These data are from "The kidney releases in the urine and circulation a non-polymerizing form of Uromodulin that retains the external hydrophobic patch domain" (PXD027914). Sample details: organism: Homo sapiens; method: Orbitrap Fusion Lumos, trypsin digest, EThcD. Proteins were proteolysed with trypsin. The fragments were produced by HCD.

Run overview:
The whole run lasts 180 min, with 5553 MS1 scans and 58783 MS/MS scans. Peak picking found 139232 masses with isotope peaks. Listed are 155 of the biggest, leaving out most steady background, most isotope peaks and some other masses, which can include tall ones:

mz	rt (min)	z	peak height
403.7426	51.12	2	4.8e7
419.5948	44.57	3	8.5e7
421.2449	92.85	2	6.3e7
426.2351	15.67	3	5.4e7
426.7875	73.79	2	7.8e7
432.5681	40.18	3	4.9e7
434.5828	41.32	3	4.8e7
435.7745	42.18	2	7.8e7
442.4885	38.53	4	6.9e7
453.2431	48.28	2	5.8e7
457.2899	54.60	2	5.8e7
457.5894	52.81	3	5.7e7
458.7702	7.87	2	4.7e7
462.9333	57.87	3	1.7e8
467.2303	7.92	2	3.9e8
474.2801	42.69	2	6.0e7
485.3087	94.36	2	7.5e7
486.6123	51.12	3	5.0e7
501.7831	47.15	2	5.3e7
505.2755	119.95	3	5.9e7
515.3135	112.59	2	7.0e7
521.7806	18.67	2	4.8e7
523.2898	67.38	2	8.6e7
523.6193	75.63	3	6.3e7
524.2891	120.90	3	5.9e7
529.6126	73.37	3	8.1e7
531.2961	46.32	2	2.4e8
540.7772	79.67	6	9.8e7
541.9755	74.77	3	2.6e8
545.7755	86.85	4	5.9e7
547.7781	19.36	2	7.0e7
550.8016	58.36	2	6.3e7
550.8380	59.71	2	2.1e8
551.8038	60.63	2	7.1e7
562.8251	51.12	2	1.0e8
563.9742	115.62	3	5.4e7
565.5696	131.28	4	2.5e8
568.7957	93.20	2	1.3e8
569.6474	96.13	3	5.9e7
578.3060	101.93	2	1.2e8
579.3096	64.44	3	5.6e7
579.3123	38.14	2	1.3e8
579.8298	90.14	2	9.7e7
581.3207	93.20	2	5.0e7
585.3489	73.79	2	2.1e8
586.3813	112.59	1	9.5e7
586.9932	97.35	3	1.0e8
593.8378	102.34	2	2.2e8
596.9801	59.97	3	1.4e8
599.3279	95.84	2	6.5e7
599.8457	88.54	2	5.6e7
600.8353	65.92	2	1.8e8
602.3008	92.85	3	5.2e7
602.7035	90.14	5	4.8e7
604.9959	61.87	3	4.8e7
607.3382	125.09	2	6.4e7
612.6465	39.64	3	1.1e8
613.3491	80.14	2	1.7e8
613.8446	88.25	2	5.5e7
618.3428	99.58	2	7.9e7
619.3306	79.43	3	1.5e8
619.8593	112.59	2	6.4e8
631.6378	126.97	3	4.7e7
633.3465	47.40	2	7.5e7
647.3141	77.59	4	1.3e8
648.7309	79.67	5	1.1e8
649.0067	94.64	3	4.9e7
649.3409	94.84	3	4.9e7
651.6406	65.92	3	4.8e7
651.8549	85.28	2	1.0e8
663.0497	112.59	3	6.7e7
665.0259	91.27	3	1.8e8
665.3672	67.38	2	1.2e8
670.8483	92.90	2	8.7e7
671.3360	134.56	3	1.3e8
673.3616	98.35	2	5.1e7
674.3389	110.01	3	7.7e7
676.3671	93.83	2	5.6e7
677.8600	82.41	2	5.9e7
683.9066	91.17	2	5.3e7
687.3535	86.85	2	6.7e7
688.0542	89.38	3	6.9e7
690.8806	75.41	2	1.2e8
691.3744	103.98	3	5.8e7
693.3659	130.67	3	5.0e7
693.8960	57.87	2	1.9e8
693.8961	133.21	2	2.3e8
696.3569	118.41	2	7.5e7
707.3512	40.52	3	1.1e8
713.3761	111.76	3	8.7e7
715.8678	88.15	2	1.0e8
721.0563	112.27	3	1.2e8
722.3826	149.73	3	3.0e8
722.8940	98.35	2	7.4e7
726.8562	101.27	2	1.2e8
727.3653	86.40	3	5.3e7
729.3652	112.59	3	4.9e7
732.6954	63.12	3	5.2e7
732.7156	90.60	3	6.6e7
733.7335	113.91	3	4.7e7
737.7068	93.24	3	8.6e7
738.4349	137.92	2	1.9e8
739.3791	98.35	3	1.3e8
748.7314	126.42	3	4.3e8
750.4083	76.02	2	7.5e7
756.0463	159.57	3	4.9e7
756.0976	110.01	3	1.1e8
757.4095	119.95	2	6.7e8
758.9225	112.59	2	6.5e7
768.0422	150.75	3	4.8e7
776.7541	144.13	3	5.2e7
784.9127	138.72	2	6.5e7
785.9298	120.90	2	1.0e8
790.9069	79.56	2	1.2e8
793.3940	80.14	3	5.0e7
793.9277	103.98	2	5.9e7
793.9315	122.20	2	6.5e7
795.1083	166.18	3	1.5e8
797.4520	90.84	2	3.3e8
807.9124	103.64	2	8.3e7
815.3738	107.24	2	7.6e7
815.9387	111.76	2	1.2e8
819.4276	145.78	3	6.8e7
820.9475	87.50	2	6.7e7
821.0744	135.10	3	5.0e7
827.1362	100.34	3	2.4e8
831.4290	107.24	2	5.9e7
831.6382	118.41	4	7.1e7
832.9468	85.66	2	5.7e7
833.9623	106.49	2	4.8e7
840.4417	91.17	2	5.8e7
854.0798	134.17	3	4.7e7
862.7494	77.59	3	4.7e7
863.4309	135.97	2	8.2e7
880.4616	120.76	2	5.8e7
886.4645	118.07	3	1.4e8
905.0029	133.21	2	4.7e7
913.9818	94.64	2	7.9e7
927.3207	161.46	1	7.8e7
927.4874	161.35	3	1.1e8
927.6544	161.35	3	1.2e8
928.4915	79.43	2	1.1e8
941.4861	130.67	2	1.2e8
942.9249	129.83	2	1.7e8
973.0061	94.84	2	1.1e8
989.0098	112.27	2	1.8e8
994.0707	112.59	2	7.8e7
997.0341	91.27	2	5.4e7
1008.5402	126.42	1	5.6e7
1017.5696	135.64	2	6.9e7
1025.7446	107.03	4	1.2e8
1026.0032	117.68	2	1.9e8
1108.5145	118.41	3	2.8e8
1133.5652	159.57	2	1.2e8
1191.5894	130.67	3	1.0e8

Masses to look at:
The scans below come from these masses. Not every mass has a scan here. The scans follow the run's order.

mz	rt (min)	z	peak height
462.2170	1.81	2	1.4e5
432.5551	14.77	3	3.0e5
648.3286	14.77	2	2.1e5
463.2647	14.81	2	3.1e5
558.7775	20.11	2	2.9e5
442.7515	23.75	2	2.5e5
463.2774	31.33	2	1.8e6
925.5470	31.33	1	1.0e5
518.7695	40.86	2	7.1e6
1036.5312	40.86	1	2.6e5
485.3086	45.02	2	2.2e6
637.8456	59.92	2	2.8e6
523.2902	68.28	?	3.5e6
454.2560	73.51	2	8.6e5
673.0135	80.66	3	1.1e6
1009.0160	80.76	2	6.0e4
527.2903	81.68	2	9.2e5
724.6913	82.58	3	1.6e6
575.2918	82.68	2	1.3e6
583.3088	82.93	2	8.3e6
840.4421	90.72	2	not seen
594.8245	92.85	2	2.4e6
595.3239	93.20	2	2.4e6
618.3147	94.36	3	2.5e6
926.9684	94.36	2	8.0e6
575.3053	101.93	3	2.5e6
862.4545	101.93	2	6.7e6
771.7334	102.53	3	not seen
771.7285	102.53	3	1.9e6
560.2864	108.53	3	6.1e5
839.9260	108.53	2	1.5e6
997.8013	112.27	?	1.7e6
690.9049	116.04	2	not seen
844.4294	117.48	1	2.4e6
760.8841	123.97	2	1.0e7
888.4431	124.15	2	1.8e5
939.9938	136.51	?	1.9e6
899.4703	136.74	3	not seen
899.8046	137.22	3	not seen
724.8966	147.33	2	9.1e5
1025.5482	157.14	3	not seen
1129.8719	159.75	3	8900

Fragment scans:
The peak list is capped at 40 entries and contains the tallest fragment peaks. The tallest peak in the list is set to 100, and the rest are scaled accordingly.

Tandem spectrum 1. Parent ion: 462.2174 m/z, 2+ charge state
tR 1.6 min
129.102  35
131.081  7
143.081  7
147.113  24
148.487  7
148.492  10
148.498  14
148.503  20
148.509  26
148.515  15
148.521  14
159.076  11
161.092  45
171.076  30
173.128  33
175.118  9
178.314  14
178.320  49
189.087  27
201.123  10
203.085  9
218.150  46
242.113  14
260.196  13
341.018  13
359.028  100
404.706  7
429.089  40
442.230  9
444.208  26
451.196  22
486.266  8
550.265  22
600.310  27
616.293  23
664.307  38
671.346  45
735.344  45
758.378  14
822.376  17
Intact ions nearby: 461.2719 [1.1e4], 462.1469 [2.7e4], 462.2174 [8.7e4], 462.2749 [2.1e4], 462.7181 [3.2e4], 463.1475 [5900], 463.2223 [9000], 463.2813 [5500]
Best candidate: TSANVM(ox)ER (very high, 99%)
Interpreted peaks:
m/z 161.09: a2
m/z 171.08: b2-H2O
m/z 175.12: y1
m/z 189.09: b2
m/z 242.11: b3-H2O
m/z 451.20: y3
m/z 486.27: y4-CH4SO
m/z 550.27: y4
m/z 600.31: y5-CH4SO
m/z 664.31: y5
m/z 671.35: y6-CH4SO
m/z 735.34: y6
m/z 758.38: y7-CH4SO
m/z 822.38: y7

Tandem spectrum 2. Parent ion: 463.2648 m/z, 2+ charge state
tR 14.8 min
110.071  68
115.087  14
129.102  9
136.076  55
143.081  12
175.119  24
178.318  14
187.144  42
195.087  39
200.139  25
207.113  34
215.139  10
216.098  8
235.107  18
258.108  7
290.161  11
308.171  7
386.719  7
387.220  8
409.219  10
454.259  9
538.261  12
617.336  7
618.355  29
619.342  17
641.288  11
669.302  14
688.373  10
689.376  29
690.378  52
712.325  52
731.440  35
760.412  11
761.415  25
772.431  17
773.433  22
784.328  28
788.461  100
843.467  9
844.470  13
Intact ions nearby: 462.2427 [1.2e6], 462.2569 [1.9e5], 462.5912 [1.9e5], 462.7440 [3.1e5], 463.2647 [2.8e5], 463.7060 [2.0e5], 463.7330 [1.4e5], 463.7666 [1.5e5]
Best candidate: HGLGSSLVR (very high, 99%)
Interpreted peaks:
m/z 110.07: Imm-H
m/z 175.12: y1
m/z 195.09: b2
m/z 290.16: b3-H2O
m/z 308.17: b3
m/z 387.22: internal-SSLV
m/z 454.26: precursor-H2O^2+
m/z 618.36: y6
m/z 731.44: y7
m/z 788.46: y8

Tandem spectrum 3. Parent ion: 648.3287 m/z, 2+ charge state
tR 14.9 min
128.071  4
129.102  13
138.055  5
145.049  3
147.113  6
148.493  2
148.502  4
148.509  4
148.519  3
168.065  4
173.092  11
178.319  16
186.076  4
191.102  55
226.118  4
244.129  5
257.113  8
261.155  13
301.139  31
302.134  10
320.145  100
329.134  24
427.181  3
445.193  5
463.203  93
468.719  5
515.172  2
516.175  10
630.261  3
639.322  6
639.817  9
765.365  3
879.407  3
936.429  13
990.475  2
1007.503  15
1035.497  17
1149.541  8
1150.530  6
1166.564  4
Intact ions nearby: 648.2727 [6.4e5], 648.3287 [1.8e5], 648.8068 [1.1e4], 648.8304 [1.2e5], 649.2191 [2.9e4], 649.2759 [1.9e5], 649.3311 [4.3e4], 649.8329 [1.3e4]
Best candidate: RPFNYSNGVNK (very high, 99%)
Interpreted peaks:
m/z 129.10: y1-H2O
m/z 147.11: y1
m/z 244.13: y2-NH3
m/z 261.16: y2
m/z 468.72: b8^2+
m/z 639.32: precursor-H2O^2+
m/z 639.82: precursor-NH3^2+
m/z 765.37: b6
m/z 879.41: b7
m/z 936.43: b8
m/z 1007.50: a9
m/z 1035.50: b9
m/z 1149.54: b10

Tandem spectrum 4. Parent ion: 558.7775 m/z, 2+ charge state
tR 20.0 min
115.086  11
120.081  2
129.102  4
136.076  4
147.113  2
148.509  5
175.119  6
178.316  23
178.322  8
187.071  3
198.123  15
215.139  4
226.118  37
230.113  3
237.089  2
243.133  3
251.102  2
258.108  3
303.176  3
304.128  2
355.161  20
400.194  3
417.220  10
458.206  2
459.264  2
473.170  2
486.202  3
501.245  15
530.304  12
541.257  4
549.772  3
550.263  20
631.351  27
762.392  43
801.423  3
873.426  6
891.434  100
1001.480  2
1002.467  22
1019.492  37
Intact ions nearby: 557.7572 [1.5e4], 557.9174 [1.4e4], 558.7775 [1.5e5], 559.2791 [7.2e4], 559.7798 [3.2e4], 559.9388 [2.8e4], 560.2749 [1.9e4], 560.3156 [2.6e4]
Best candidate: PQEMTLNQR (very high, 99%)
Interpreted peaks:
m/z 175.12: y1
m/z 198.12: a2
m/z 215.14: internal-TL
m/z 226.12: b2
m/z 230.11: internal-QE-CO
m/z 258.11: internal-QE
m/z 303.18: y2
m/z 355.16: b3
m/z 400.19: y3-NH3
m/z 417.22: y3
m/z 458.21: a4
m/z 486.20: b4
m/z 501.25: y8-H2O^2+
m/z 530.30: y4
m/z 549.77: precursor-H2O^2+
m/z 550.26: precursor-NH3^2+
m/z 631.35: y5
m/z 762.39: y6
m/z 873.43: y7-H2O
m/z 891.43: y7
m/z 1001.48: y8-H2O
m/z 1002.47: y8-NH3
m/z 1019.49: y8

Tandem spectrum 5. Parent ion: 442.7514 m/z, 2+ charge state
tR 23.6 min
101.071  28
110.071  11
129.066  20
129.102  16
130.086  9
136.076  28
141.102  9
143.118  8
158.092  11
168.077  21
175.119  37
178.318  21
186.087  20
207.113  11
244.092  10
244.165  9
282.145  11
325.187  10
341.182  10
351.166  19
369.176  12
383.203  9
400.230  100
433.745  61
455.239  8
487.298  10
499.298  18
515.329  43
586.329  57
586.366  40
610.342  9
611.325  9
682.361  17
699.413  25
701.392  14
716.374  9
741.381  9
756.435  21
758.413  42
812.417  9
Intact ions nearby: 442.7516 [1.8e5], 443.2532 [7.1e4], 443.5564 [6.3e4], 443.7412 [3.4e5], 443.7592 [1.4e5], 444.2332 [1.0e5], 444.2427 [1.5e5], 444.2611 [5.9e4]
Best candidate: QGISVPQR (low, 50%); QGLSVPQR (low, 50%)
I/L variants: identical fragment masses.
Interpreted peaks, assuming the first:
m/z 101.07: a1
m/z 158.09: a2
m/z 168.08: b2-H2O
m/z 175.12: y1
m/z 186.09: b2
m/z 282.15: b3-NH3
m/z 325.19: internal-VPQ
m/z 369.18: b4-NH3
m/z 383.20: y3-NH3
m/z 400.23: y3
m/z 433.75: precursor-H2O^2+
m/z 499.30: y4
m/z 586.33: y5
m/z 699.41: y6
m/z 756.44: y7
Probable co-eluting peptide: GAGDAAGVLR (2+, m/z 443.74): b2 129.07, y5 515.33, y6 586.37, y7 701.39, y8 758.41

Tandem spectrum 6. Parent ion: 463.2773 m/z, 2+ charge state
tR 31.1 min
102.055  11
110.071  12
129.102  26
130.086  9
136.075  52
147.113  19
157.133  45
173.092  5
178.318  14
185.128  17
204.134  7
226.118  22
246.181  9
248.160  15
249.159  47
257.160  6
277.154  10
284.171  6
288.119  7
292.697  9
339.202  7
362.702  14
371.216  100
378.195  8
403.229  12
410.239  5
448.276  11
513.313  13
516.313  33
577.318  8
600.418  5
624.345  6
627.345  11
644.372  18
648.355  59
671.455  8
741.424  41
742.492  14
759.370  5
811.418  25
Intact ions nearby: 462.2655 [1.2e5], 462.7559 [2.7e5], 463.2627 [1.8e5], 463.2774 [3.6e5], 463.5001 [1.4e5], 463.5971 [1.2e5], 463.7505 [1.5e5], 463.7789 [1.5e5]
Best candidate: ALPQLAQGK (very high, 99%)
Interpreted peaks:
m/z 129.10: y1-H2O
m/z 130.09: y1-NH3
m/z 147.11: y1
m/z 157.13: a2
m/z 185.13: b2
m/z 204.13: y2
m/z 226.12: internal-PQ
m/z 339.20: internal-LPQ
m/z 362.70: y7-NH3^2+
m/z 371.22: y7^2+
m/z 403.23: y4
m/z 410.24: b4
m/z 516.31: y5
m/z 627.35: y6-NH3
m/z 644.37: y6
m/z 741.42: y7

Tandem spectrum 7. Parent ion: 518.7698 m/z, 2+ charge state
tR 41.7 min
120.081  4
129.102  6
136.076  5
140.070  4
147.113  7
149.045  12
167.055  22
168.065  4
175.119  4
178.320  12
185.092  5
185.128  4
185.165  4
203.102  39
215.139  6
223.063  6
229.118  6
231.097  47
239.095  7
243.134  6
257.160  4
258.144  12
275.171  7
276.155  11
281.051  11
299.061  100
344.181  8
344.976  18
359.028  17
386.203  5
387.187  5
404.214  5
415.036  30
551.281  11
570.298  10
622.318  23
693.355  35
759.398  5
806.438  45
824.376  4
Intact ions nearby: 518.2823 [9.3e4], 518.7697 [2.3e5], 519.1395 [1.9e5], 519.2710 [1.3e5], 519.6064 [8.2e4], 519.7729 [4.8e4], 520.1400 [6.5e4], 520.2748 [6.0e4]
Best candidate: TELAAFEQK (very high, 99%)
Interpreted peaks:
m/z 120.08: Imm-F
m/z 129.10: y1-H2O
m/z 147.11: y1
m/z 185.13: internal-LA
m/z 203.10: a2
m/z 215.14: internal-EL-CO
m/z 231.10: b2
m/z 243.13: internal-EL
m/z 257.16: y2-H2O
m/z 258.14: y2-NH3
m/z 275.17: y2
m/z 344.18: b3
m/z 386.20: y3-H2O
m/z 387.19: y3-NH3
m/z 404.21: y3
m/z 551.28: y4
m/z 622.32: y5
m/z 693.36: y6
m/z 806.44: y7

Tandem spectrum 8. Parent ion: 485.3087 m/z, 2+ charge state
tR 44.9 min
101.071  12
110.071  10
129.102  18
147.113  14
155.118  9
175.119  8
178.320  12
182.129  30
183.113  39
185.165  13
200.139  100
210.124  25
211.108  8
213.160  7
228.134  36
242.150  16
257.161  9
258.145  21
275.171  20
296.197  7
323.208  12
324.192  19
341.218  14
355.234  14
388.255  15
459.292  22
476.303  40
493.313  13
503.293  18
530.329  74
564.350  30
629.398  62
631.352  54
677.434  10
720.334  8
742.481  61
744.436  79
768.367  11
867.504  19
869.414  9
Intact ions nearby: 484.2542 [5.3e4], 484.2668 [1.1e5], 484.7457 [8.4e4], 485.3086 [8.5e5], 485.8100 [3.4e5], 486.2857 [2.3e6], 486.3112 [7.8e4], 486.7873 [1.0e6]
Best candidate: QVIVAALQK (very high, 99%)
Interpreted peaks:
m/z 101.07: a1
m/z 129.10: y1-H2O
m/z 147.11: y1
m/z 185.17: internal-VI-CO
m/z 200.14: a2
m/z 210.12: b2-H2O
m/z 211.11: b2-NH3
m/z 213.16: internal-VI
m/z 228.13: b2
m/z 242.15: internal-LQ
m/z 257.16: y2-H2O
m/z 258.15: y2-NH3
m/z 275.17: y2
m/z 323.21: b3-H2O
m/z 324.19: b3-NH3
m/z 341.22: b3
m/z 355.23: internal-IVAA
m/z 388.26: y3
m/z 459.29: y4
m/z 476.30: precursor-H2O^2+
m/z 493.31: b5-H2O
m/z 530.33: y5
m/z 564.35: b6-H2O
m/z 629.40: y6
m/z 677.43: b7-H2O
m/z 742.48: y7

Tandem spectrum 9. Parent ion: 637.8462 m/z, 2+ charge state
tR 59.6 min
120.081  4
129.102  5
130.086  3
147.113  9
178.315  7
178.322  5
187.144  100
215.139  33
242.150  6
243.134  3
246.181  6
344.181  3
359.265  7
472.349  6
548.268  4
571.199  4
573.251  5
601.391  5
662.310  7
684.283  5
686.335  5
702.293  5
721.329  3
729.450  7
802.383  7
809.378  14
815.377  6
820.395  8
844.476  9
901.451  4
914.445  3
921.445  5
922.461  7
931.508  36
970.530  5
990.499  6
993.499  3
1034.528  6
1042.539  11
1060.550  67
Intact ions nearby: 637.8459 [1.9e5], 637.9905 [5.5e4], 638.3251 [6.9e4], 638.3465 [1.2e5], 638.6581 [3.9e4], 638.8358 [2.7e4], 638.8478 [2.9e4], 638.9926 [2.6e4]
Best candidate: TLESDQELLVK (very high, 99%)
Interpreted peaks:
m/z 129.10: y1-H2O
m/z 130.09: y1-NH3
m/z 147.11: y1
m/z 187.14: a2
m/z 215.14: b2
m/z 243.13: internal-LE
m/z 246.18: y2
m/z 344.18: b3
m/z 359.27: y3
m/z 472.35: y4
m/z 601.39: y5
m/z 729.45: y6
m/z 844.48: y7
m/z 931.51: y8
m/z 1042.54: y9-H2O
m/z 1060.55: y9

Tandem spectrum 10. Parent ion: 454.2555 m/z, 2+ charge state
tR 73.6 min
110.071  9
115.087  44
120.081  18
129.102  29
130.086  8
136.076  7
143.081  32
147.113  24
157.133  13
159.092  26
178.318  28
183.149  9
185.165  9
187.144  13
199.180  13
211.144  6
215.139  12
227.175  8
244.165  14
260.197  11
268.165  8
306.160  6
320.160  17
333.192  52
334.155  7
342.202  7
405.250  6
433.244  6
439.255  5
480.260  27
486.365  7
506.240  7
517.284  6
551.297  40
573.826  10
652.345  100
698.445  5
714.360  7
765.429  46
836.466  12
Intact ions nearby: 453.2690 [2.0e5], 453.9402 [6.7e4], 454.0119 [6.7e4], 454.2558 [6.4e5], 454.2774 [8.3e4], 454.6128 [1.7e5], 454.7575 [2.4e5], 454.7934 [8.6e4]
Best candidate: AAITAFWK (very high, 99%)
Interpreted peaks:
m/z 115.09: a2
m/z 120.08: Imm-F
m/z 129.10: y1-H2O
m/z 130.09: y1-NH3
m/z 143.08: b2
m/z 147.11: y1
m/z 159.09: Imm-W
m/z 187.14: internal-IT-CO
m/z 215.14: internal-IT
m/z 306.16: internal-FW-CO
m/z 320.16: internal-TAF
m/z 333.19: y2
m/z 334.16: internal-FW
m/z 433.24: internal-ITAF
m/z 480.26: y3
m/z 506.24: internal-TAFW
m/z 551.30: y4
m/z 652.35: y5
m/z 765.43: y6
m/z 836.47: y7

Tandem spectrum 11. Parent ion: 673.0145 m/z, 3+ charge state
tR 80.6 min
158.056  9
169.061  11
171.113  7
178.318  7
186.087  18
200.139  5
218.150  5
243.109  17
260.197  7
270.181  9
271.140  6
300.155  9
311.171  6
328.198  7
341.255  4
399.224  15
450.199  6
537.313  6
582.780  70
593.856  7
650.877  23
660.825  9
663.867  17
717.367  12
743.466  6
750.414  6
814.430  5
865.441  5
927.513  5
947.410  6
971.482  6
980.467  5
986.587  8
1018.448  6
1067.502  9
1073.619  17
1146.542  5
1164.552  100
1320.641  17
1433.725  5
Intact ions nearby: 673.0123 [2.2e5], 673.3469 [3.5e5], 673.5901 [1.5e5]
Best candidate: GQGLEVIGVPSDDFKQEAK (very high, 99%)
Interpreted peaks:
m/z 169.06: b2-NH3
m/z 171.11: internal-GL
m/z 186.09: b2
m/z 200.14: y2-H2O
m/z 218.15: y2
m/z 243.11: b3
m/z 270.18: internal-VIG
m/z 300.16: internal-GLE
m/z 399.22: internal-GLEV
m/z 582.78: y10^2+
m/z 660.83: y12^2+
m/z 717.37: y13^2+
m/z 750.41: y6
m/z 865.44: y7
m/z 980.47: y8
m/z 1067.50: y9
m/z 1146.54: y10-H2O
m/z 1164.55: y10
m/z 1320.64: y12
m/z 1433.73: y13

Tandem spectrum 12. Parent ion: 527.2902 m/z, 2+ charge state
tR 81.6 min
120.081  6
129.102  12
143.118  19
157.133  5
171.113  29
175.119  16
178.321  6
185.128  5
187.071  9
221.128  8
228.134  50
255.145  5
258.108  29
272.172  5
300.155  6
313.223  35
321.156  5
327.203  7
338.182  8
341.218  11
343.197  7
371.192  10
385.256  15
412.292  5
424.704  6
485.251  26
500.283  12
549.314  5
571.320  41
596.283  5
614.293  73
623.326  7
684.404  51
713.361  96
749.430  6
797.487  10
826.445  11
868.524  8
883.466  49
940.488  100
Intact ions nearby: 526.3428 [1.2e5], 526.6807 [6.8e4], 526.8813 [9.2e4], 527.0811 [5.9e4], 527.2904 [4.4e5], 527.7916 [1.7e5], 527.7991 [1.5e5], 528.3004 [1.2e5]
Best candidate: LGGLVEFYR (very high, 99%)
Interpreted peaks:
m/z 120.08: Imm-F
m/z 143.12: a2
m/z 171.11: b2
m/z 175.12: y1
m/z 228.13: b3
m/z 313.22: a4
m/z 321.16: y2-NH3
m/z 327.20: internal-GGLV
m/z 338.18: y2
m/z 341.22: b4
m/z 485.25: y3
m/z 596.28: y4-H2O
m/z 614.29: y4
m/z 713.36: y5
m/z 826.45: y6
m/z 883.47: y7
m/z 940.49: y8

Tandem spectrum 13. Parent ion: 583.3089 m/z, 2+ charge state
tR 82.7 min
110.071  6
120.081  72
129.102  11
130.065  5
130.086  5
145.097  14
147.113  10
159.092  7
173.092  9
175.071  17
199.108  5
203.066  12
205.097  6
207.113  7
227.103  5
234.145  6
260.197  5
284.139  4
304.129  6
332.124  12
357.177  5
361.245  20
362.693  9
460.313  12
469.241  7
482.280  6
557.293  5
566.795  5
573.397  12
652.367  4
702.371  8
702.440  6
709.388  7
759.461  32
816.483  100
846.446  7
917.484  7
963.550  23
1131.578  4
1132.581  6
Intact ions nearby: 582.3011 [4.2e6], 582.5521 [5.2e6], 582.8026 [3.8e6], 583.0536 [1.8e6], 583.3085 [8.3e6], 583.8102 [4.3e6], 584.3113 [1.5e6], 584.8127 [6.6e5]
Best candidate: DSFGGEIVTIK (low, 50%); DSFGGEIVTLK (low, 50%)
I/L variants: identical fragment masses.
Interpreted peaks, assuming the first:
m/z 120.08: Imm-F
m/z 129.10: y1-H2O
m/z 130.09: y1-NH3
m/z 147.11: y1
m/z 175.07: a2
m/z 203.07: b2
m/z 205.10: internal-FG
m/z 260.20: y2
m/z 332.12: b3-H2O
m/z 357.18: internal-GGEI
m/z 361.25: y3
m/z 460.31: y4
m/z 482.28: y9^2+
m/z 573.40: y5
m/z 702.44: y6
m/z 759.46: y7
m/z 816.48: y8
m/z 963.55: y9

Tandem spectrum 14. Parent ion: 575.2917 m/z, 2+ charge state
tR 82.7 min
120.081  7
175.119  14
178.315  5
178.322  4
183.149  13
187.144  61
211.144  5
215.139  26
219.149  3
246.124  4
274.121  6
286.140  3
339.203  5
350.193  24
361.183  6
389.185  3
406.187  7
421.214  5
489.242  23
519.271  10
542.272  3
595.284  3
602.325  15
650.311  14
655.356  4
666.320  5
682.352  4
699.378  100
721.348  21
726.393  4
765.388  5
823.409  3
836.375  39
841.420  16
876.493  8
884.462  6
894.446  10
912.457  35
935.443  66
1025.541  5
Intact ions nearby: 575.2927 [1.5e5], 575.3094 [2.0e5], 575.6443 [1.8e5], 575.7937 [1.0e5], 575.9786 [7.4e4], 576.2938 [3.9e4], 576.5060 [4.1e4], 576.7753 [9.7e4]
Best candidate: TIVDAMLAC(cam)R (very high, 99%)
Interpreted peaks:
m/z 175.12: y1
m/z 187.14: a2
m/z 215.14: b2
m/z 286.14: internal-VDA
m/z 406.19: y3
m/z 519.27: y4
m/z 650.31: y5
m/z 721.35: y6
m/z 836.38: y7
m/z 935.44: y8
Probable co-eluting peptide: FVGHTLADAIPLQADR (3+, m/z 575.31): y3 361.18, y4 489.24, b5 542.27, y5 602.33, b6 655.36, y6 699.38, b7 726.39, b8 841.42, b9 912.46, b10 1025.54

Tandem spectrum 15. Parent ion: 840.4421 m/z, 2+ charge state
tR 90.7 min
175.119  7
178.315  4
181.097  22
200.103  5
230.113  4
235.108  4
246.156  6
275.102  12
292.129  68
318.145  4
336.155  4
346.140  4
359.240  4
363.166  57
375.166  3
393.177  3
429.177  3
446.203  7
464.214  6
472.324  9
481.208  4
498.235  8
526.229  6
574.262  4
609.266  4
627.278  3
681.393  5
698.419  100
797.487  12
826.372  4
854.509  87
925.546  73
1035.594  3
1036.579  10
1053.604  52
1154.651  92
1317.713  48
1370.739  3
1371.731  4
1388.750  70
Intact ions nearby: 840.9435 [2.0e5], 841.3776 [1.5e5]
Best candidate: YQAYTQAGVPELLAR (very high, 99%)
Interpreted peaks:
m/z 175.12: y1
m/z 200.10: internal-QA
m/z 230.11: internal-TQ
m/z 235.11: internal-AY
m/z 246.16: y2
m/z 275.10: b2-NH3
m/z 292.13: b2
m/z 318.15: internal-AYT-H2O
m/z 336.16: internal-AYT
m/z 346.14: b3-NH3
m/z 359.24: y3
m/z 363.17: b3
m/z 375.17: internal-YTQ-H2O
m/z 393.18: internal-YTQ
m/z 464.21: internal-QAYT
m/z 472.32: y4
m/z 498.24: a4
m/z 526.23: b4
m/z 609.27: b5-H2O
m/z 627.28: b5
m/z 681.39: y6-NH3
m/z 698.42: y6
m/z 797.49: y7
m/z 826.37: b7
m/z 854.51: y8
m/z 925.55: y9
m/z 1035.59: y10-H2O
m/z 1036.58: y10-NH3
m/z 1053.60: y10
m/z 1154.65: y11
m/z 1317.71: y12
m/z 1370.74: y13-H2O
m/z 1371.73: y13-NH3
m/z 1388.75: y13

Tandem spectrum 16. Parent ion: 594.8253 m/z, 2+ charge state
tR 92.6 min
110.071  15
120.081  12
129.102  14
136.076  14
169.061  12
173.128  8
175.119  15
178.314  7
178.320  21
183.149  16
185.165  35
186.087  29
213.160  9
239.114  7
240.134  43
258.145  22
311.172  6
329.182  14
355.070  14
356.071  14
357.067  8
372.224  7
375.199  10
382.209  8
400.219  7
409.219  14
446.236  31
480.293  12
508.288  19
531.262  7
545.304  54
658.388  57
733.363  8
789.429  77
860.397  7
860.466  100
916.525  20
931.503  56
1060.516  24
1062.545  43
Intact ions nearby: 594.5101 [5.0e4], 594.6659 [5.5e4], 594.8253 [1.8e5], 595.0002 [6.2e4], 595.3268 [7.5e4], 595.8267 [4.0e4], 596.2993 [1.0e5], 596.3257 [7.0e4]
Best candidate: GSLAAMLVAAER (moderate, 75%); GSLAAMIVAAER (very low, 25%)
I/L variants: identical fragment masses.
Interpreted peaks, assuming the first:
m/z 175.12: y1
m/z 185.17: internal-LV-CO
m/z 213.16: internal-LV
m/z 240.13: b3-H2O
m/z 258.15: b3
m/z 311.17: b4-H2O
m/z 329.18: b4
m/z 372.22: a5
m/z 375.20: y3
m/z 382.21: b5-H2O
m/z 400.22: b5
m/z 446.24: y4
m/z 531.26: b6
m/z 545.30: y5
m/z 658.39: y6
m/z 789.43: y7
m/z 860.47: y8
m/z 931.50: y9

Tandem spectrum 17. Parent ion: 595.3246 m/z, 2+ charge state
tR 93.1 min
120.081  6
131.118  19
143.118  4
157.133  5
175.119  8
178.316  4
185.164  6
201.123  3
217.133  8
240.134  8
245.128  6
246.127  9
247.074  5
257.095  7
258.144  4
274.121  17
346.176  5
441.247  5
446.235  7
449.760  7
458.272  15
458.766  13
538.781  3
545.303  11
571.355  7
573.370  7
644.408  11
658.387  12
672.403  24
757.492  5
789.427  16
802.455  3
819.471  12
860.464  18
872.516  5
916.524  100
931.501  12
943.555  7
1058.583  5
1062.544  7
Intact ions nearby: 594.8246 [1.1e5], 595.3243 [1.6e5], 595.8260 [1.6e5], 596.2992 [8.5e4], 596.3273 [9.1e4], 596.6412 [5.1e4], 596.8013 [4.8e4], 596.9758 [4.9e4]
Best candidate: GSLAAMLVAAER at M+1 (low, 50%); GSLAAMIVAAER at M+1 (low, 50%)
I/L variants: identical fragment masses.
Interpreted peaks, assuming the first:
m/z 175.12: y1
m/z 240.13: b3-H2O
m/z 258.14: b3
m/z 274.12: internal-AAM
m/z 446.24: y4
m/z 545.30: y5
m/z 658.39: y6
m/z 789.43: y7
m/z 860.46: y8
m/z 931.50: y9

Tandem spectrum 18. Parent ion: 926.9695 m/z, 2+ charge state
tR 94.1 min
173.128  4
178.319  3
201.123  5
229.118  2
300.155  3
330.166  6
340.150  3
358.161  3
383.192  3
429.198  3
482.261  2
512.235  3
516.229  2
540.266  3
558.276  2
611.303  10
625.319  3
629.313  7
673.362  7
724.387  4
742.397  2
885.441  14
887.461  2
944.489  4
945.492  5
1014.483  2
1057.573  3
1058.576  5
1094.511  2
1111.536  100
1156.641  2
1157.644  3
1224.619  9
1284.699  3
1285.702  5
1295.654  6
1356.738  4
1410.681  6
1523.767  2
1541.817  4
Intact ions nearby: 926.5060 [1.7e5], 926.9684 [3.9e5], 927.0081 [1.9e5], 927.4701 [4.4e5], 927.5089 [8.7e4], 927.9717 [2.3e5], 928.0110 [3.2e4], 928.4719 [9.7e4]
Best candidate: TVELDALPEPDQQELR (very high, 99%)
Interpreted peaks:
m/z 173.13: a2
m/z 201.12: b2
m/z 229.12: internal-VE
m/z 300.16: internal-LDA
m/z 330.17: b3
m/z 340.15: internal-ELD-H2O
m/z 358.16: internal-ELD
m/z 429.20: internal-ELDA
m/z 540.27: b5-H2O
m/z 558.28: b5
m/z 611.30: b6-H2O
m/z 629.31: b6
m/z 673.36: y5
m/z 724.39: b7-H2O
m/z 742.40: b7
m/z 885.44: y7
m/z 1014.48: y8
m/z 1094.51: y9-NH3
m/z 1111.54: y9
m/z 1224.62: y10
m/z 1295.65: y11
m/z 1410.68: y12
m/z 1523.77: y13
Probable co-eluting peptide: TPIGGAAGAVIGGVGGSAIGGGR (2+, m/z 926.51): y12 944.49, y13 1057.57, y14 1156.64, y16 1284.70

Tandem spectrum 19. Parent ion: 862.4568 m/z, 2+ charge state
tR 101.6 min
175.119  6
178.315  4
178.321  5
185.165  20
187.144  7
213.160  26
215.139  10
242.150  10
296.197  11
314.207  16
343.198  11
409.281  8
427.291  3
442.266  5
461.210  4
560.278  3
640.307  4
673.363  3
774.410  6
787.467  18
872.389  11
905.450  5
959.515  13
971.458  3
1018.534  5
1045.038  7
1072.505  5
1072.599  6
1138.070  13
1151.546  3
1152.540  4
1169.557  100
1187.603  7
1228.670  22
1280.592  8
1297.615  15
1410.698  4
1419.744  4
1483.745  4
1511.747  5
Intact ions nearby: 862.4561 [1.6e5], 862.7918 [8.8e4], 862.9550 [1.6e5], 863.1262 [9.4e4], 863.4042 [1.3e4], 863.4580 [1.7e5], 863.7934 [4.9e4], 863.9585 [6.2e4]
Best candidate: VITLQPTVSYAFNDR (very high, 99%)
Interpreted peaks:
m/z 175.12: y1
m/z 185.17: a2
m/z 187.14: internal-IT-CO
m/z 213.16: b2
m/z 215.14: internal-IT
m/z 242.15: internal-LQ
m/z 296.20: b3-H2O
m/z 314.21: b3
m/z 343.20: internal-TLQ
m/z 409.28: b4-H2O
m/z 427.29: b4
m/z 640.31: y11-H2O^2+
m/z 872.39: y7
m/z 971.46: y8
m/z 1072.51: y9
m/z 1151.55: y10-H2O
m/z 1152.54: y10-NH3
m/z 1169.56: y10
m/z 1280.59: y11-NH3
m/z 1297.62: y11
m/z 1410.70: y12
m/z 1511.75: y13
Probable co-eluting peptide: VLVGEGSSGQASASKPILMTLVGNDR (3+, m/z 862.79): y4 461.21, y5 560.28, y6 673.36, y7 774.41, y8 905.45, y9 1018.53, y11 1228.67

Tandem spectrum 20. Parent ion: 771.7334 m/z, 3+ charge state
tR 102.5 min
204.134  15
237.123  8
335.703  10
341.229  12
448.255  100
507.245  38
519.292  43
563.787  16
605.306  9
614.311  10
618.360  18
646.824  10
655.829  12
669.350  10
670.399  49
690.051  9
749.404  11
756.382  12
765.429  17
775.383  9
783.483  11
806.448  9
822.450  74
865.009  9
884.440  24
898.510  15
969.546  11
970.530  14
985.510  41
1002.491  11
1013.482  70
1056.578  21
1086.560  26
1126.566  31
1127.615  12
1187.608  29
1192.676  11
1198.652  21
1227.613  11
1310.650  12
Best candidate: LARPC(cam)ASQELTTYGFVAPFGK (high, 90%)
Interpreted peaks:
m/z 204.13: y2
m/z 341.23: b3
m/z 448.26: y4
m/z 507.25: b9^2+
m/z 519.29: y5
m/z 563.79: b10^2+
m/z 605.31: b11-H2O^2+
m/z 614.31: b11^2+
m/z 618.36: y6
m/z 655.83: b12-H2O^2+
m/z 669.35: b6
m/z 756.38: b7
m/z 765.43: y7
m/z 822.45: y8
m/z 884.44: b8
m/z 985.51: y9
m/z 1013.48: b9
m/z 1086.56: y10
m/z 1126.57: b10
m/z 1187.61: y11
m/z 1227.61: b11
m/z 1310.65: b12-H2O

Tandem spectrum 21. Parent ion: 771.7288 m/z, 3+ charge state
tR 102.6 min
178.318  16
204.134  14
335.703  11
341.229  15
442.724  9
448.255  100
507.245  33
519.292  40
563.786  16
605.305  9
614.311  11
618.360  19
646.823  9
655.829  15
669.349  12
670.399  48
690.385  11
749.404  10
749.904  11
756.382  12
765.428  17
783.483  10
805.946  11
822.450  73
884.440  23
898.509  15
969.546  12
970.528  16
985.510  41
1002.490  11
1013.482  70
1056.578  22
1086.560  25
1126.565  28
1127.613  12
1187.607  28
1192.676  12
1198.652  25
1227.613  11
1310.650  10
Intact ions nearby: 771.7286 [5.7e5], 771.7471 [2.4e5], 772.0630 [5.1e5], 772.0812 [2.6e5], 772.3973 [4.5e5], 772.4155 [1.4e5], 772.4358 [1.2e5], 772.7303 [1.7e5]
Same precursor as scan 20 and at about the same time. The peaks in common include that scan's y4, y5, y6, y7, y8, y9, y10 and y11.
Best candidate: LARPC(cam)ASQELTTYGFVAPFGK (very high, 99%)
Interpreted peaks:
m/z 204.13: y2
m/z 341.23: b3
m/z 442.72: b8^2+
m/z 448.26: y4
m/z 507.25: b9^2+
m/z 519.29: y5
m/z 563.79: b10^2+
m/z 605.31: b11-H2O^2+
m/z 614.31: b11^2+
m/z 618.36: y6
m/z 655.83: b12-H2O^2+
m/z 669.35: b6
m/z 756.38: b7
m/z 765.43: y7
m/z 822.45: y8
m/z 884.44: b8
m/z 985.51: y9
m/z 1013.48: b9
m/z 1086.56: y10
m/z 1126.57: b10
m/z 1187.61: y11
m/z 1227.61: b11
m/z 1310.65: b12-H2O

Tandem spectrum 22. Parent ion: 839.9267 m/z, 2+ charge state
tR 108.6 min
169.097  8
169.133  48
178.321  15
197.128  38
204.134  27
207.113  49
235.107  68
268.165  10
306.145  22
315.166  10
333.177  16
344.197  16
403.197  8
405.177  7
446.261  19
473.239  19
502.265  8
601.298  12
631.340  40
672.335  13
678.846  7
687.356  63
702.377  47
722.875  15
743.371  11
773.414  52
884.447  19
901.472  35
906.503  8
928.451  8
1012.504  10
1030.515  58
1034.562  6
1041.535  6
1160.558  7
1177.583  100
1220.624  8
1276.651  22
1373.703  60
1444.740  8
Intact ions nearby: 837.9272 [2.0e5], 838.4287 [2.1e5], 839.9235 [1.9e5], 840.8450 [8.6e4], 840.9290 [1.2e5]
Best candidate: SFAPVFEQAAGQLEGK (very high, 99%)
Interpreted peaks:
m/z 169.10: internal-AP
m/z 169.13: internal-PV-CO
m/z 197.13: internal-PV
m/z 204.13: y2
m/z 207.11: a2
m/z 235.11: b2
m/z 268.17: internal-APV
m/z 306.15: b3
m/z 315.17: y3-H2O
m/z 333.18: y3
m/z 344.20: internal-PVF
m/z 403.20: b4
m/z 405.18: internal-FEQ
m/z 446.26: y4
m/z 473.24: internal-PVFE
m/z 502.27: b5
m/z 601.30: internal-PVFEQ
m/z 631.34: y6
m/z 672.34: internal-PVFEQA
m/z 678.85: y13-NH3^2+
m/z 687.36: y13^2+
m/z 702.38: y7
m/z 722.88: y14^2+
m/z 773.41: y8
m/z 884.45: y9-NH3
m/z 901.47: y9
m/z 1012.50: y10-H2O
m/z 1030.52: y10
m/z 1160.56: y11-NH3
m/z 1177.58: y11
m/z 1276.65: y12
m/z 1373.70: y13
m/z 1444.74: y14

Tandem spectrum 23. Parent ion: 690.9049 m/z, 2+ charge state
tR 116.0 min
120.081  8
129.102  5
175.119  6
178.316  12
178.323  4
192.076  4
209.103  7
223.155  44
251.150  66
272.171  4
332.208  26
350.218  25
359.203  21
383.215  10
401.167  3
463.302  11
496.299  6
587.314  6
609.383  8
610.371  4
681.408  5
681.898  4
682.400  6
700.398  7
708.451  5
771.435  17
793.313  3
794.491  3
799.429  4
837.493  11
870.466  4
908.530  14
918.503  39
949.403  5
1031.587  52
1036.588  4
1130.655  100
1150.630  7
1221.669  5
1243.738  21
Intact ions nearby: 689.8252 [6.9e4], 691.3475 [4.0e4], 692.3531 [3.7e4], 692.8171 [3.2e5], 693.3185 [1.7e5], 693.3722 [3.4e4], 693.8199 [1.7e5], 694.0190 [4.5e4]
Best candidate: HLVIFALLDSPR (very high, 99%)
Interpreted peaks:
m/z 120.08: Imm-F
m/z 175.12: y1
m/z 223.16: a2
m/z 251.15: b2
m/z 272.17: y2
m/z 332.21: b3-H2O
m/z 350.22: b3
m/z 359.20: y3
m/z 463.30: b4
m/z 587.31: y5
m/z 610.37: b5
m/z 681.41: b6
m/z 681.90: precursor-H2O^2+
m/z 682.40: precursor-H2O^2+ iso1
m/z 700.40: y6
m/z 771.44: y7
m/z 794.49: b7
m/z 918.50: y8
m/z 1031.59: y9
m/z 1130.66: y10
m/z 1243.74: y11

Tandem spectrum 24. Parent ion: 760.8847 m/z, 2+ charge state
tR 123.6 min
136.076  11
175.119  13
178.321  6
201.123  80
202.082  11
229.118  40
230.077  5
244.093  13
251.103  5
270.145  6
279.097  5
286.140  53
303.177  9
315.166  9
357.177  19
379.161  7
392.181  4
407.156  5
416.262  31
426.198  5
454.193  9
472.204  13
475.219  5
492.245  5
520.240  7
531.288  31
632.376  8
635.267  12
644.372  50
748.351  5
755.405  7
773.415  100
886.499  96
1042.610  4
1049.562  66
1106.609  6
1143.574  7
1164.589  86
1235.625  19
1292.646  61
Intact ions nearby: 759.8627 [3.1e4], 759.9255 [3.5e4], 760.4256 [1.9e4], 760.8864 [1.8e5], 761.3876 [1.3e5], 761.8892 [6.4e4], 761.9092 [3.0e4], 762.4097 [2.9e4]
Best candidate: DLGADYLELDLQR (very high, 99%)
Interpreted peaks:
m/z 136.08: Imm-Y
m/z 175.12: y1
m/z 201.12: a2
m/z 229.12: b2
m/z 244.09: internal-GAD
m/z 251.10: internal-DY-CO
m/z 279.10: internal-DY
m/z 286.14: b3
m/z 303.18: y2
m/z 357.18: b4
m/z 392.18: internal-DYL
m/z 407.16: internal-GADY
m/z 416.26: y3
m/z 454.19: b5-H2O
m/z 472.20: b5
m/z 531.29: y4
m/z 635.27: b6
m/z 644.37: y5
m/z 748.35: b7
m/z 755.41: y6-H2O
m/z 773.42: y6
m/z 886.50: y7
m/z 1049.56: y8
m/z 1164.59: y9
m/z 1235.63: y10
m/z 1292.65: y11

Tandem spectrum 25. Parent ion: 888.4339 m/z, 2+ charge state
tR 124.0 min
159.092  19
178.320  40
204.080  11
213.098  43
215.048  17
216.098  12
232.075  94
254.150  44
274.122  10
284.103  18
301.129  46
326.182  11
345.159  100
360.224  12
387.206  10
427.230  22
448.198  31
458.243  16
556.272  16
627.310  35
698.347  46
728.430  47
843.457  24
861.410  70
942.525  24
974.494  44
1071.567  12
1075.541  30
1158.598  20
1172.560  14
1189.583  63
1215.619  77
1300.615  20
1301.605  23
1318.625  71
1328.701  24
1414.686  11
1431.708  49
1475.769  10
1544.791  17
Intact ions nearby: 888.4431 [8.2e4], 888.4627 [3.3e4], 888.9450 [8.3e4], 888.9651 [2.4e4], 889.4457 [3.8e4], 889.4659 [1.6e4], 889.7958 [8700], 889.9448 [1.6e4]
Best candidate: AC(cam)LLENTLYAAETLHG (very high, 99%)
Interpreted peaks:
m/z 204.08: a2
m/z 213.10: y2
m/z 216.10: internal-NT
m/z 232.08: b2
m/z 274.12: internal-C(cam)L
m/z 326.18: y3
m/z 345.16: b3
m/z 387.21: internal-C(cam)LL
m/z 427.23: y4
m/z 458.24: b4
m/z 556.27: y5
m/z 627.31: y6
m/z 698.35: y7
m/z 861.41: y8
m/z 974.49: y9
m/z 1075.54: y10
m/z 1172.56: y11-NH3
m/z 1189.58: y11
m/z 1300.62: y12-H2O
m/z 1301.61: y12-NH3
m/z 1318.63: y12
m/z 1414.69: y13-NH3
m/z 1431.71: y13
m/z 1544.79: y14
Probable co-eluting peptide: WNFLGSEVDPTAVAAAK (2+, m/z 888.45): b2 301.13, y4 360.22, b3 448.20, y8 728.43, y9 843.46, y10 942.53, y11 1071.57, y12 1158.60, y13 1215.62, y14 1328.70, y15 1475.77

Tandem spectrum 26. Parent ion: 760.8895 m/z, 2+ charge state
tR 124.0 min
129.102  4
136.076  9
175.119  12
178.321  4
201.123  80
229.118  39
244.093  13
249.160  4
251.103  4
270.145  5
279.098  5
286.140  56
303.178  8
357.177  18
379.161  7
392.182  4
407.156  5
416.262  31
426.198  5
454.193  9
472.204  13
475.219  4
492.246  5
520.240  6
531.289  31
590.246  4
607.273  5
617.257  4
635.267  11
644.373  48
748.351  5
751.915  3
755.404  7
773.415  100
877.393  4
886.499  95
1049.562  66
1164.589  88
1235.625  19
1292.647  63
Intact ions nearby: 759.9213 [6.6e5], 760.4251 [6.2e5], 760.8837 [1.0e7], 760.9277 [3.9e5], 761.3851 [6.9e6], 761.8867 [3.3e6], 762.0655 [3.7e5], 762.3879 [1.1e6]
Same precursor as scan 24 and at about the same time. Recurring here: scan 24's y4, y5, y6, y7, y8, y9, y10 and y11.
Best candidate: DLGADYLELDLQR (high, 90%)
Interpreted peaks:
m/z 136.08: Imm-Y
m/z 175.12: y1
m/z 201.12: a2
m/z 229.12: b2
m/z 244.09: internal-GAD
m/z 251.10: internal-DY-CO
m/z 279.10: internal-DY
m/z 286.14: b3
m/z 303.18: y2
m/z 357.18: b4
m/z 392.18: internal-DYL
m/z 407.16: internal-GADY
m/z 416.26: y3
m/z 454.19: b5-H2O
m/z 472.20: b5
m/z 531.29: y4
m/z 607.27: a6
m/z 617.26: b6-H2O
m/z 635.27: b6
m/z 644.37: y5
m/z 748.35: b7
m/z 755.40: y6-H2O
m/z 773.42: y6
m/z 877.39: b8
m/z 886.50: y7
m/z 1049.56: y8
m/z 1164.59: y9
m/z 1235.63: y10
m/z 1292.65: y11

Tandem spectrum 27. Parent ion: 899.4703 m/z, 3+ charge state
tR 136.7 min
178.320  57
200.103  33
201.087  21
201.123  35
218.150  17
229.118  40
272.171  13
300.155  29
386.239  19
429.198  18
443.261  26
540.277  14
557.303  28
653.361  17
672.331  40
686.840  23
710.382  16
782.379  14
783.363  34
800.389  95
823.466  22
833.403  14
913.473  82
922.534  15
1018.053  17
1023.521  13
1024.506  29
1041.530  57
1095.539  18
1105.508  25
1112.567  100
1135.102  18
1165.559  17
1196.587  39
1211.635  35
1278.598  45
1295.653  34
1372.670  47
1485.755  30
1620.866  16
Best candidate: DLAESFGLDKPAGALVAQIQDNGPAAK (very high, 99%)
Interpreted peaks:
m/z 200.10: internal-AQ
m/z 201.09: internal-AE
m/z 201.12: a2
m/z 218.15: y2
m/z 229.12: b2
m/z 300.16: b3
m/z 386.24: y4
m/z 429.20: b4
m/z 443.26: y5
m/z 540.28: y6-NH3
m/z 557.30: y6
m/z 672.33: y7
m/z 686.84: b14^2+
m/z 782.38: y8-H2O
m/z 783.36: y8-NH3
m/z 800.39: y8
m/z 833.40: b8
m/z 913.47: y9
m/z 1023.52: y10-H2O
m/z 1024.51: y10-NH3
m/z 1041.53: y10
m/z 1095.54: y11-NH3
m/z 1112.57: y11
m/z 1211.64: y12
m/z 1372.67: b14
m/z 1485.76: b15
m/z 1620.87: y17

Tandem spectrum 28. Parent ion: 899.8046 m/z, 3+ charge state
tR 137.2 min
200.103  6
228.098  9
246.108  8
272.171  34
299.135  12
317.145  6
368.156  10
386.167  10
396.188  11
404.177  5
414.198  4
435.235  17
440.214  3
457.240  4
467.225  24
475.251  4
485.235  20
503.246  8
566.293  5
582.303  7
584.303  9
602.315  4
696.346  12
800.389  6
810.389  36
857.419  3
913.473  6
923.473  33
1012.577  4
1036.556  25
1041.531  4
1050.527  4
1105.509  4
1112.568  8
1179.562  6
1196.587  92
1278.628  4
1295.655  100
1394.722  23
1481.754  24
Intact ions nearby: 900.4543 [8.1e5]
Best candidate: DLAESFGLDKPAGALVAQIQDNGPAAK at M+1 (low, 60%)
Interpreted peaks:
m/z 457.24: y9^2+
m/z 800.39: y8
m/z 913.47: y9
m/z 1041.53: y10
m/z 1112.57: y11

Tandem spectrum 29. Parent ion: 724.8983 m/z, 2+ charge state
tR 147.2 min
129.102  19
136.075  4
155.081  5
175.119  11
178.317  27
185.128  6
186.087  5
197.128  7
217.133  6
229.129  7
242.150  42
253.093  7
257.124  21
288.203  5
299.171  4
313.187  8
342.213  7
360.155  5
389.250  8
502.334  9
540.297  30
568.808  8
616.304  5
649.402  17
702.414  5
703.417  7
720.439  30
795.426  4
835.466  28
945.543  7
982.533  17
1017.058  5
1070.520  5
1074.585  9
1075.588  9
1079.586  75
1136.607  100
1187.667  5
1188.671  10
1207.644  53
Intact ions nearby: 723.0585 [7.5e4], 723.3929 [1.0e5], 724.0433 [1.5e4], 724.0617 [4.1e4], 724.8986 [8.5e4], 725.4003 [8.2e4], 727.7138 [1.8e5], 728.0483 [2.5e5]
Best candidate: GAIAGPFDAFLTLR (very high, 99%)
Interpreted peaks:
m/z 155.08: internal-GP
m/z 175.12: y1
m/z 185.13: internal-AI
m/z 242.15: b3
m/z 288.20: y2
m/z 313.19: b4
m/z 360.16: internal-PFD
m/z 389.25: y3
m/z 502.33: y4
m/z 540.30: y9^2+
m/z 568.81: y10^2+
m/z 649.40: y5
m/z 703.42: y6-NH3
m/z 720.44: y6
m/z 835.47: y7
m/z 982.53: y8
m/z 1079.59: y9
m/z 1136.61: y10
m/z 1207.64: y11

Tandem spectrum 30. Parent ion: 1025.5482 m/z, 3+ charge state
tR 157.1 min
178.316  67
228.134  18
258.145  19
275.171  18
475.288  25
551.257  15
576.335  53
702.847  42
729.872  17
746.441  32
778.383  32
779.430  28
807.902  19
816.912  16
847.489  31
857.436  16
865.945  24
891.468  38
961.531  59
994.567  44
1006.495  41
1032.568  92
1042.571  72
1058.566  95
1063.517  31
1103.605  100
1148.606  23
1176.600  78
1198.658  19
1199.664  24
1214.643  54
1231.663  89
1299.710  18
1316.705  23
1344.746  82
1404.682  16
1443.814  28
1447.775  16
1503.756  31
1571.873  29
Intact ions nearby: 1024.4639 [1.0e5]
Best candidate: LGAGQQLRVMALSLDN(deam)SLGGSLATDGSLTVK at M+1 (low, 40%); LGAGQ(deam)QLRVMALSLDNSLGGSLATDGSLTVK at M+1 (very low, 5%); LGAGQQ(deam)LRVMALSLDNSLGGSLATDGSLTVK at M+1 (very low, 5%); LGAGQQLRVMALSLDNSLGGSLATDGSLTVK at M+2 (very low, 5%)
The 1 Da shift has two readings: isotope or deamidation.
Interpreted peaks, assuming the first:
m/z 865.95: y18-H2O^2+
m/z 891.47: y9
m/z 1148.61: y12
m/z 1503.76: y16-NH3

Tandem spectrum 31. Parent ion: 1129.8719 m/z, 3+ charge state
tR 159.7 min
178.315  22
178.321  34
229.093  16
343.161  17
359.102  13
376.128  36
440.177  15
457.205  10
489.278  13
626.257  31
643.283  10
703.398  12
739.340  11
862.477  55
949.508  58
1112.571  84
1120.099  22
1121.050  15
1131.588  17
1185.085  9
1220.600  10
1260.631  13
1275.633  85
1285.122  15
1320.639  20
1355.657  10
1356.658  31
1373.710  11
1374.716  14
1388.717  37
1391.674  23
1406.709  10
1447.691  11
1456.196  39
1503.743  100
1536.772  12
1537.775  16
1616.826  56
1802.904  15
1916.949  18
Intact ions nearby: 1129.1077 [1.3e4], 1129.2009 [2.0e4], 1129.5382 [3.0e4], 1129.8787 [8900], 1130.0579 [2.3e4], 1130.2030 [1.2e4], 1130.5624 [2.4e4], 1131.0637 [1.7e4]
Best candidate: NNM(ox)VEAAAEASEELMN(deam)KYLEGEELTNVEIK at M+2 (high, 90%)
Interpreted peaks:
m/z 229.09: b2
m/z 343.16: internal-NVE
m/z 359.10: b3-NH3
m/z 376.13: b3
m/z 703.40: y6
m/z 1131.59: y10
m/z 1185.09: y20^2+
m/z 1220.60: y21^2+
m/z 1260.63: y11
m/z 1285.12: y22^2+
m/z 1320.64: y23^2+
m/z 1373.71: y12
m/z 1374.72: y12 iso1
m/z 1391.67: y25^2+
m/z 1447.69: y26-NH3^2+
m/z 1456.20: y26^2+
m/z 1536.77: y13
m/z 1537.78: y13 iso1

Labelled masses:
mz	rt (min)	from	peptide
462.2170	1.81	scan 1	TSANVM(ox)ER
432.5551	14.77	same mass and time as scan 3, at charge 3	RPFNYSNGVNK
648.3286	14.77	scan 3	RPFNYSNGVNK
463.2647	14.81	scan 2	HGLGSSLVR
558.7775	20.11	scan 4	PQEMTLNQR
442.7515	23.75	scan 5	QGISVPQR (I or L uncertain)
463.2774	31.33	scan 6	ALPQLAQGK
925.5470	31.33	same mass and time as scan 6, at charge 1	ALPQLAQGK
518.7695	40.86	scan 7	TELAAFEQK
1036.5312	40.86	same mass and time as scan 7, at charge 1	TELAAFEQK
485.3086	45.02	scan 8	QVIVAALQK
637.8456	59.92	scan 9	TLESDQELLVK
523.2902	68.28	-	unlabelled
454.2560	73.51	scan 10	AAITAFWK
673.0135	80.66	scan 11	GQGLEVIGVPSDDFKQEAK
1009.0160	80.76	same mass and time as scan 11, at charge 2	GQGLEVIGVPSDDFKQEAK
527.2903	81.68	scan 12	LGGLVEFYR
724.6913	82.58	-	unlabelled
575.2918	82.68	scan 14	TIVDAMLAC(cam)R
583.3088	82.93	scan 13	DSFGGEIVTIK (I or L uncertain)
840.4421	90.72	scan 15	YQAYTQAGVPELLAR
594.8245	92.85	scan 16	GSLAAMLVAAER (I or L uncertain)
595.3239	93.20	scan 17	GSLAAMLVAAER at M+1 (I or L uncertain)
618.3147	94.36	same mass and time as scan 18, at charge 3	TVELDALPEPDQQELR
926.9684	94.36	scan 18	TVELDALPEPDQQELR
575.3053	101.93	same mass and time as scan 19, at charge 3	VITLQPTVSYAFNDR
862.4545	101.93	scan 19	VITLQPTVSYAFNDR
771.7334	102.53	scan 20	LARPC(cam)ASQELTTYGFVAPFGK
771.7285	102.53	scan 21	LARPC(cam)ASQELTTYGFVAPFGK
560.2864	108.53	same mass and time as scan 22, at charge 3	SFAPVFEQAAGQLEGK
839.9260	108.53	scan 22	SFAPVFEQAAGQLEGK
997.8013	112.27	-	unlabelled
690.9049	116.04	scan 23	HLVIFALLDSPR
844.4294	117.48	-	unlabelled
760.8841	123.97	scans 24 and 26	DLGADYLELDLQR
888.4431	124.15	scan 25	AC(cam)LLENTLYAAETLHG
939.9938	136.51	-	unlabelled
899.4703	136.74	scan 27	DLAESFGLDKPAGALVAQIQDNGPAAK
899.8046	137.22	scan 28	DLAESFGLDKPAGALVAQIQDNGPAAK at M+1 (uncertain)
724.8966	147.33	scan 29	GAIAGPFDAFLTLR
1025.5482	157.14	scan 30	LGAGQQLRVMALSLDN(deam)SLGGSLATDGSLTVK at M+1 (only a guess)
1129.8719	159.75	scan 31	NNM(ox)VEAAAEASEELMN(deam)KYLEGEELTNVEIK at M+2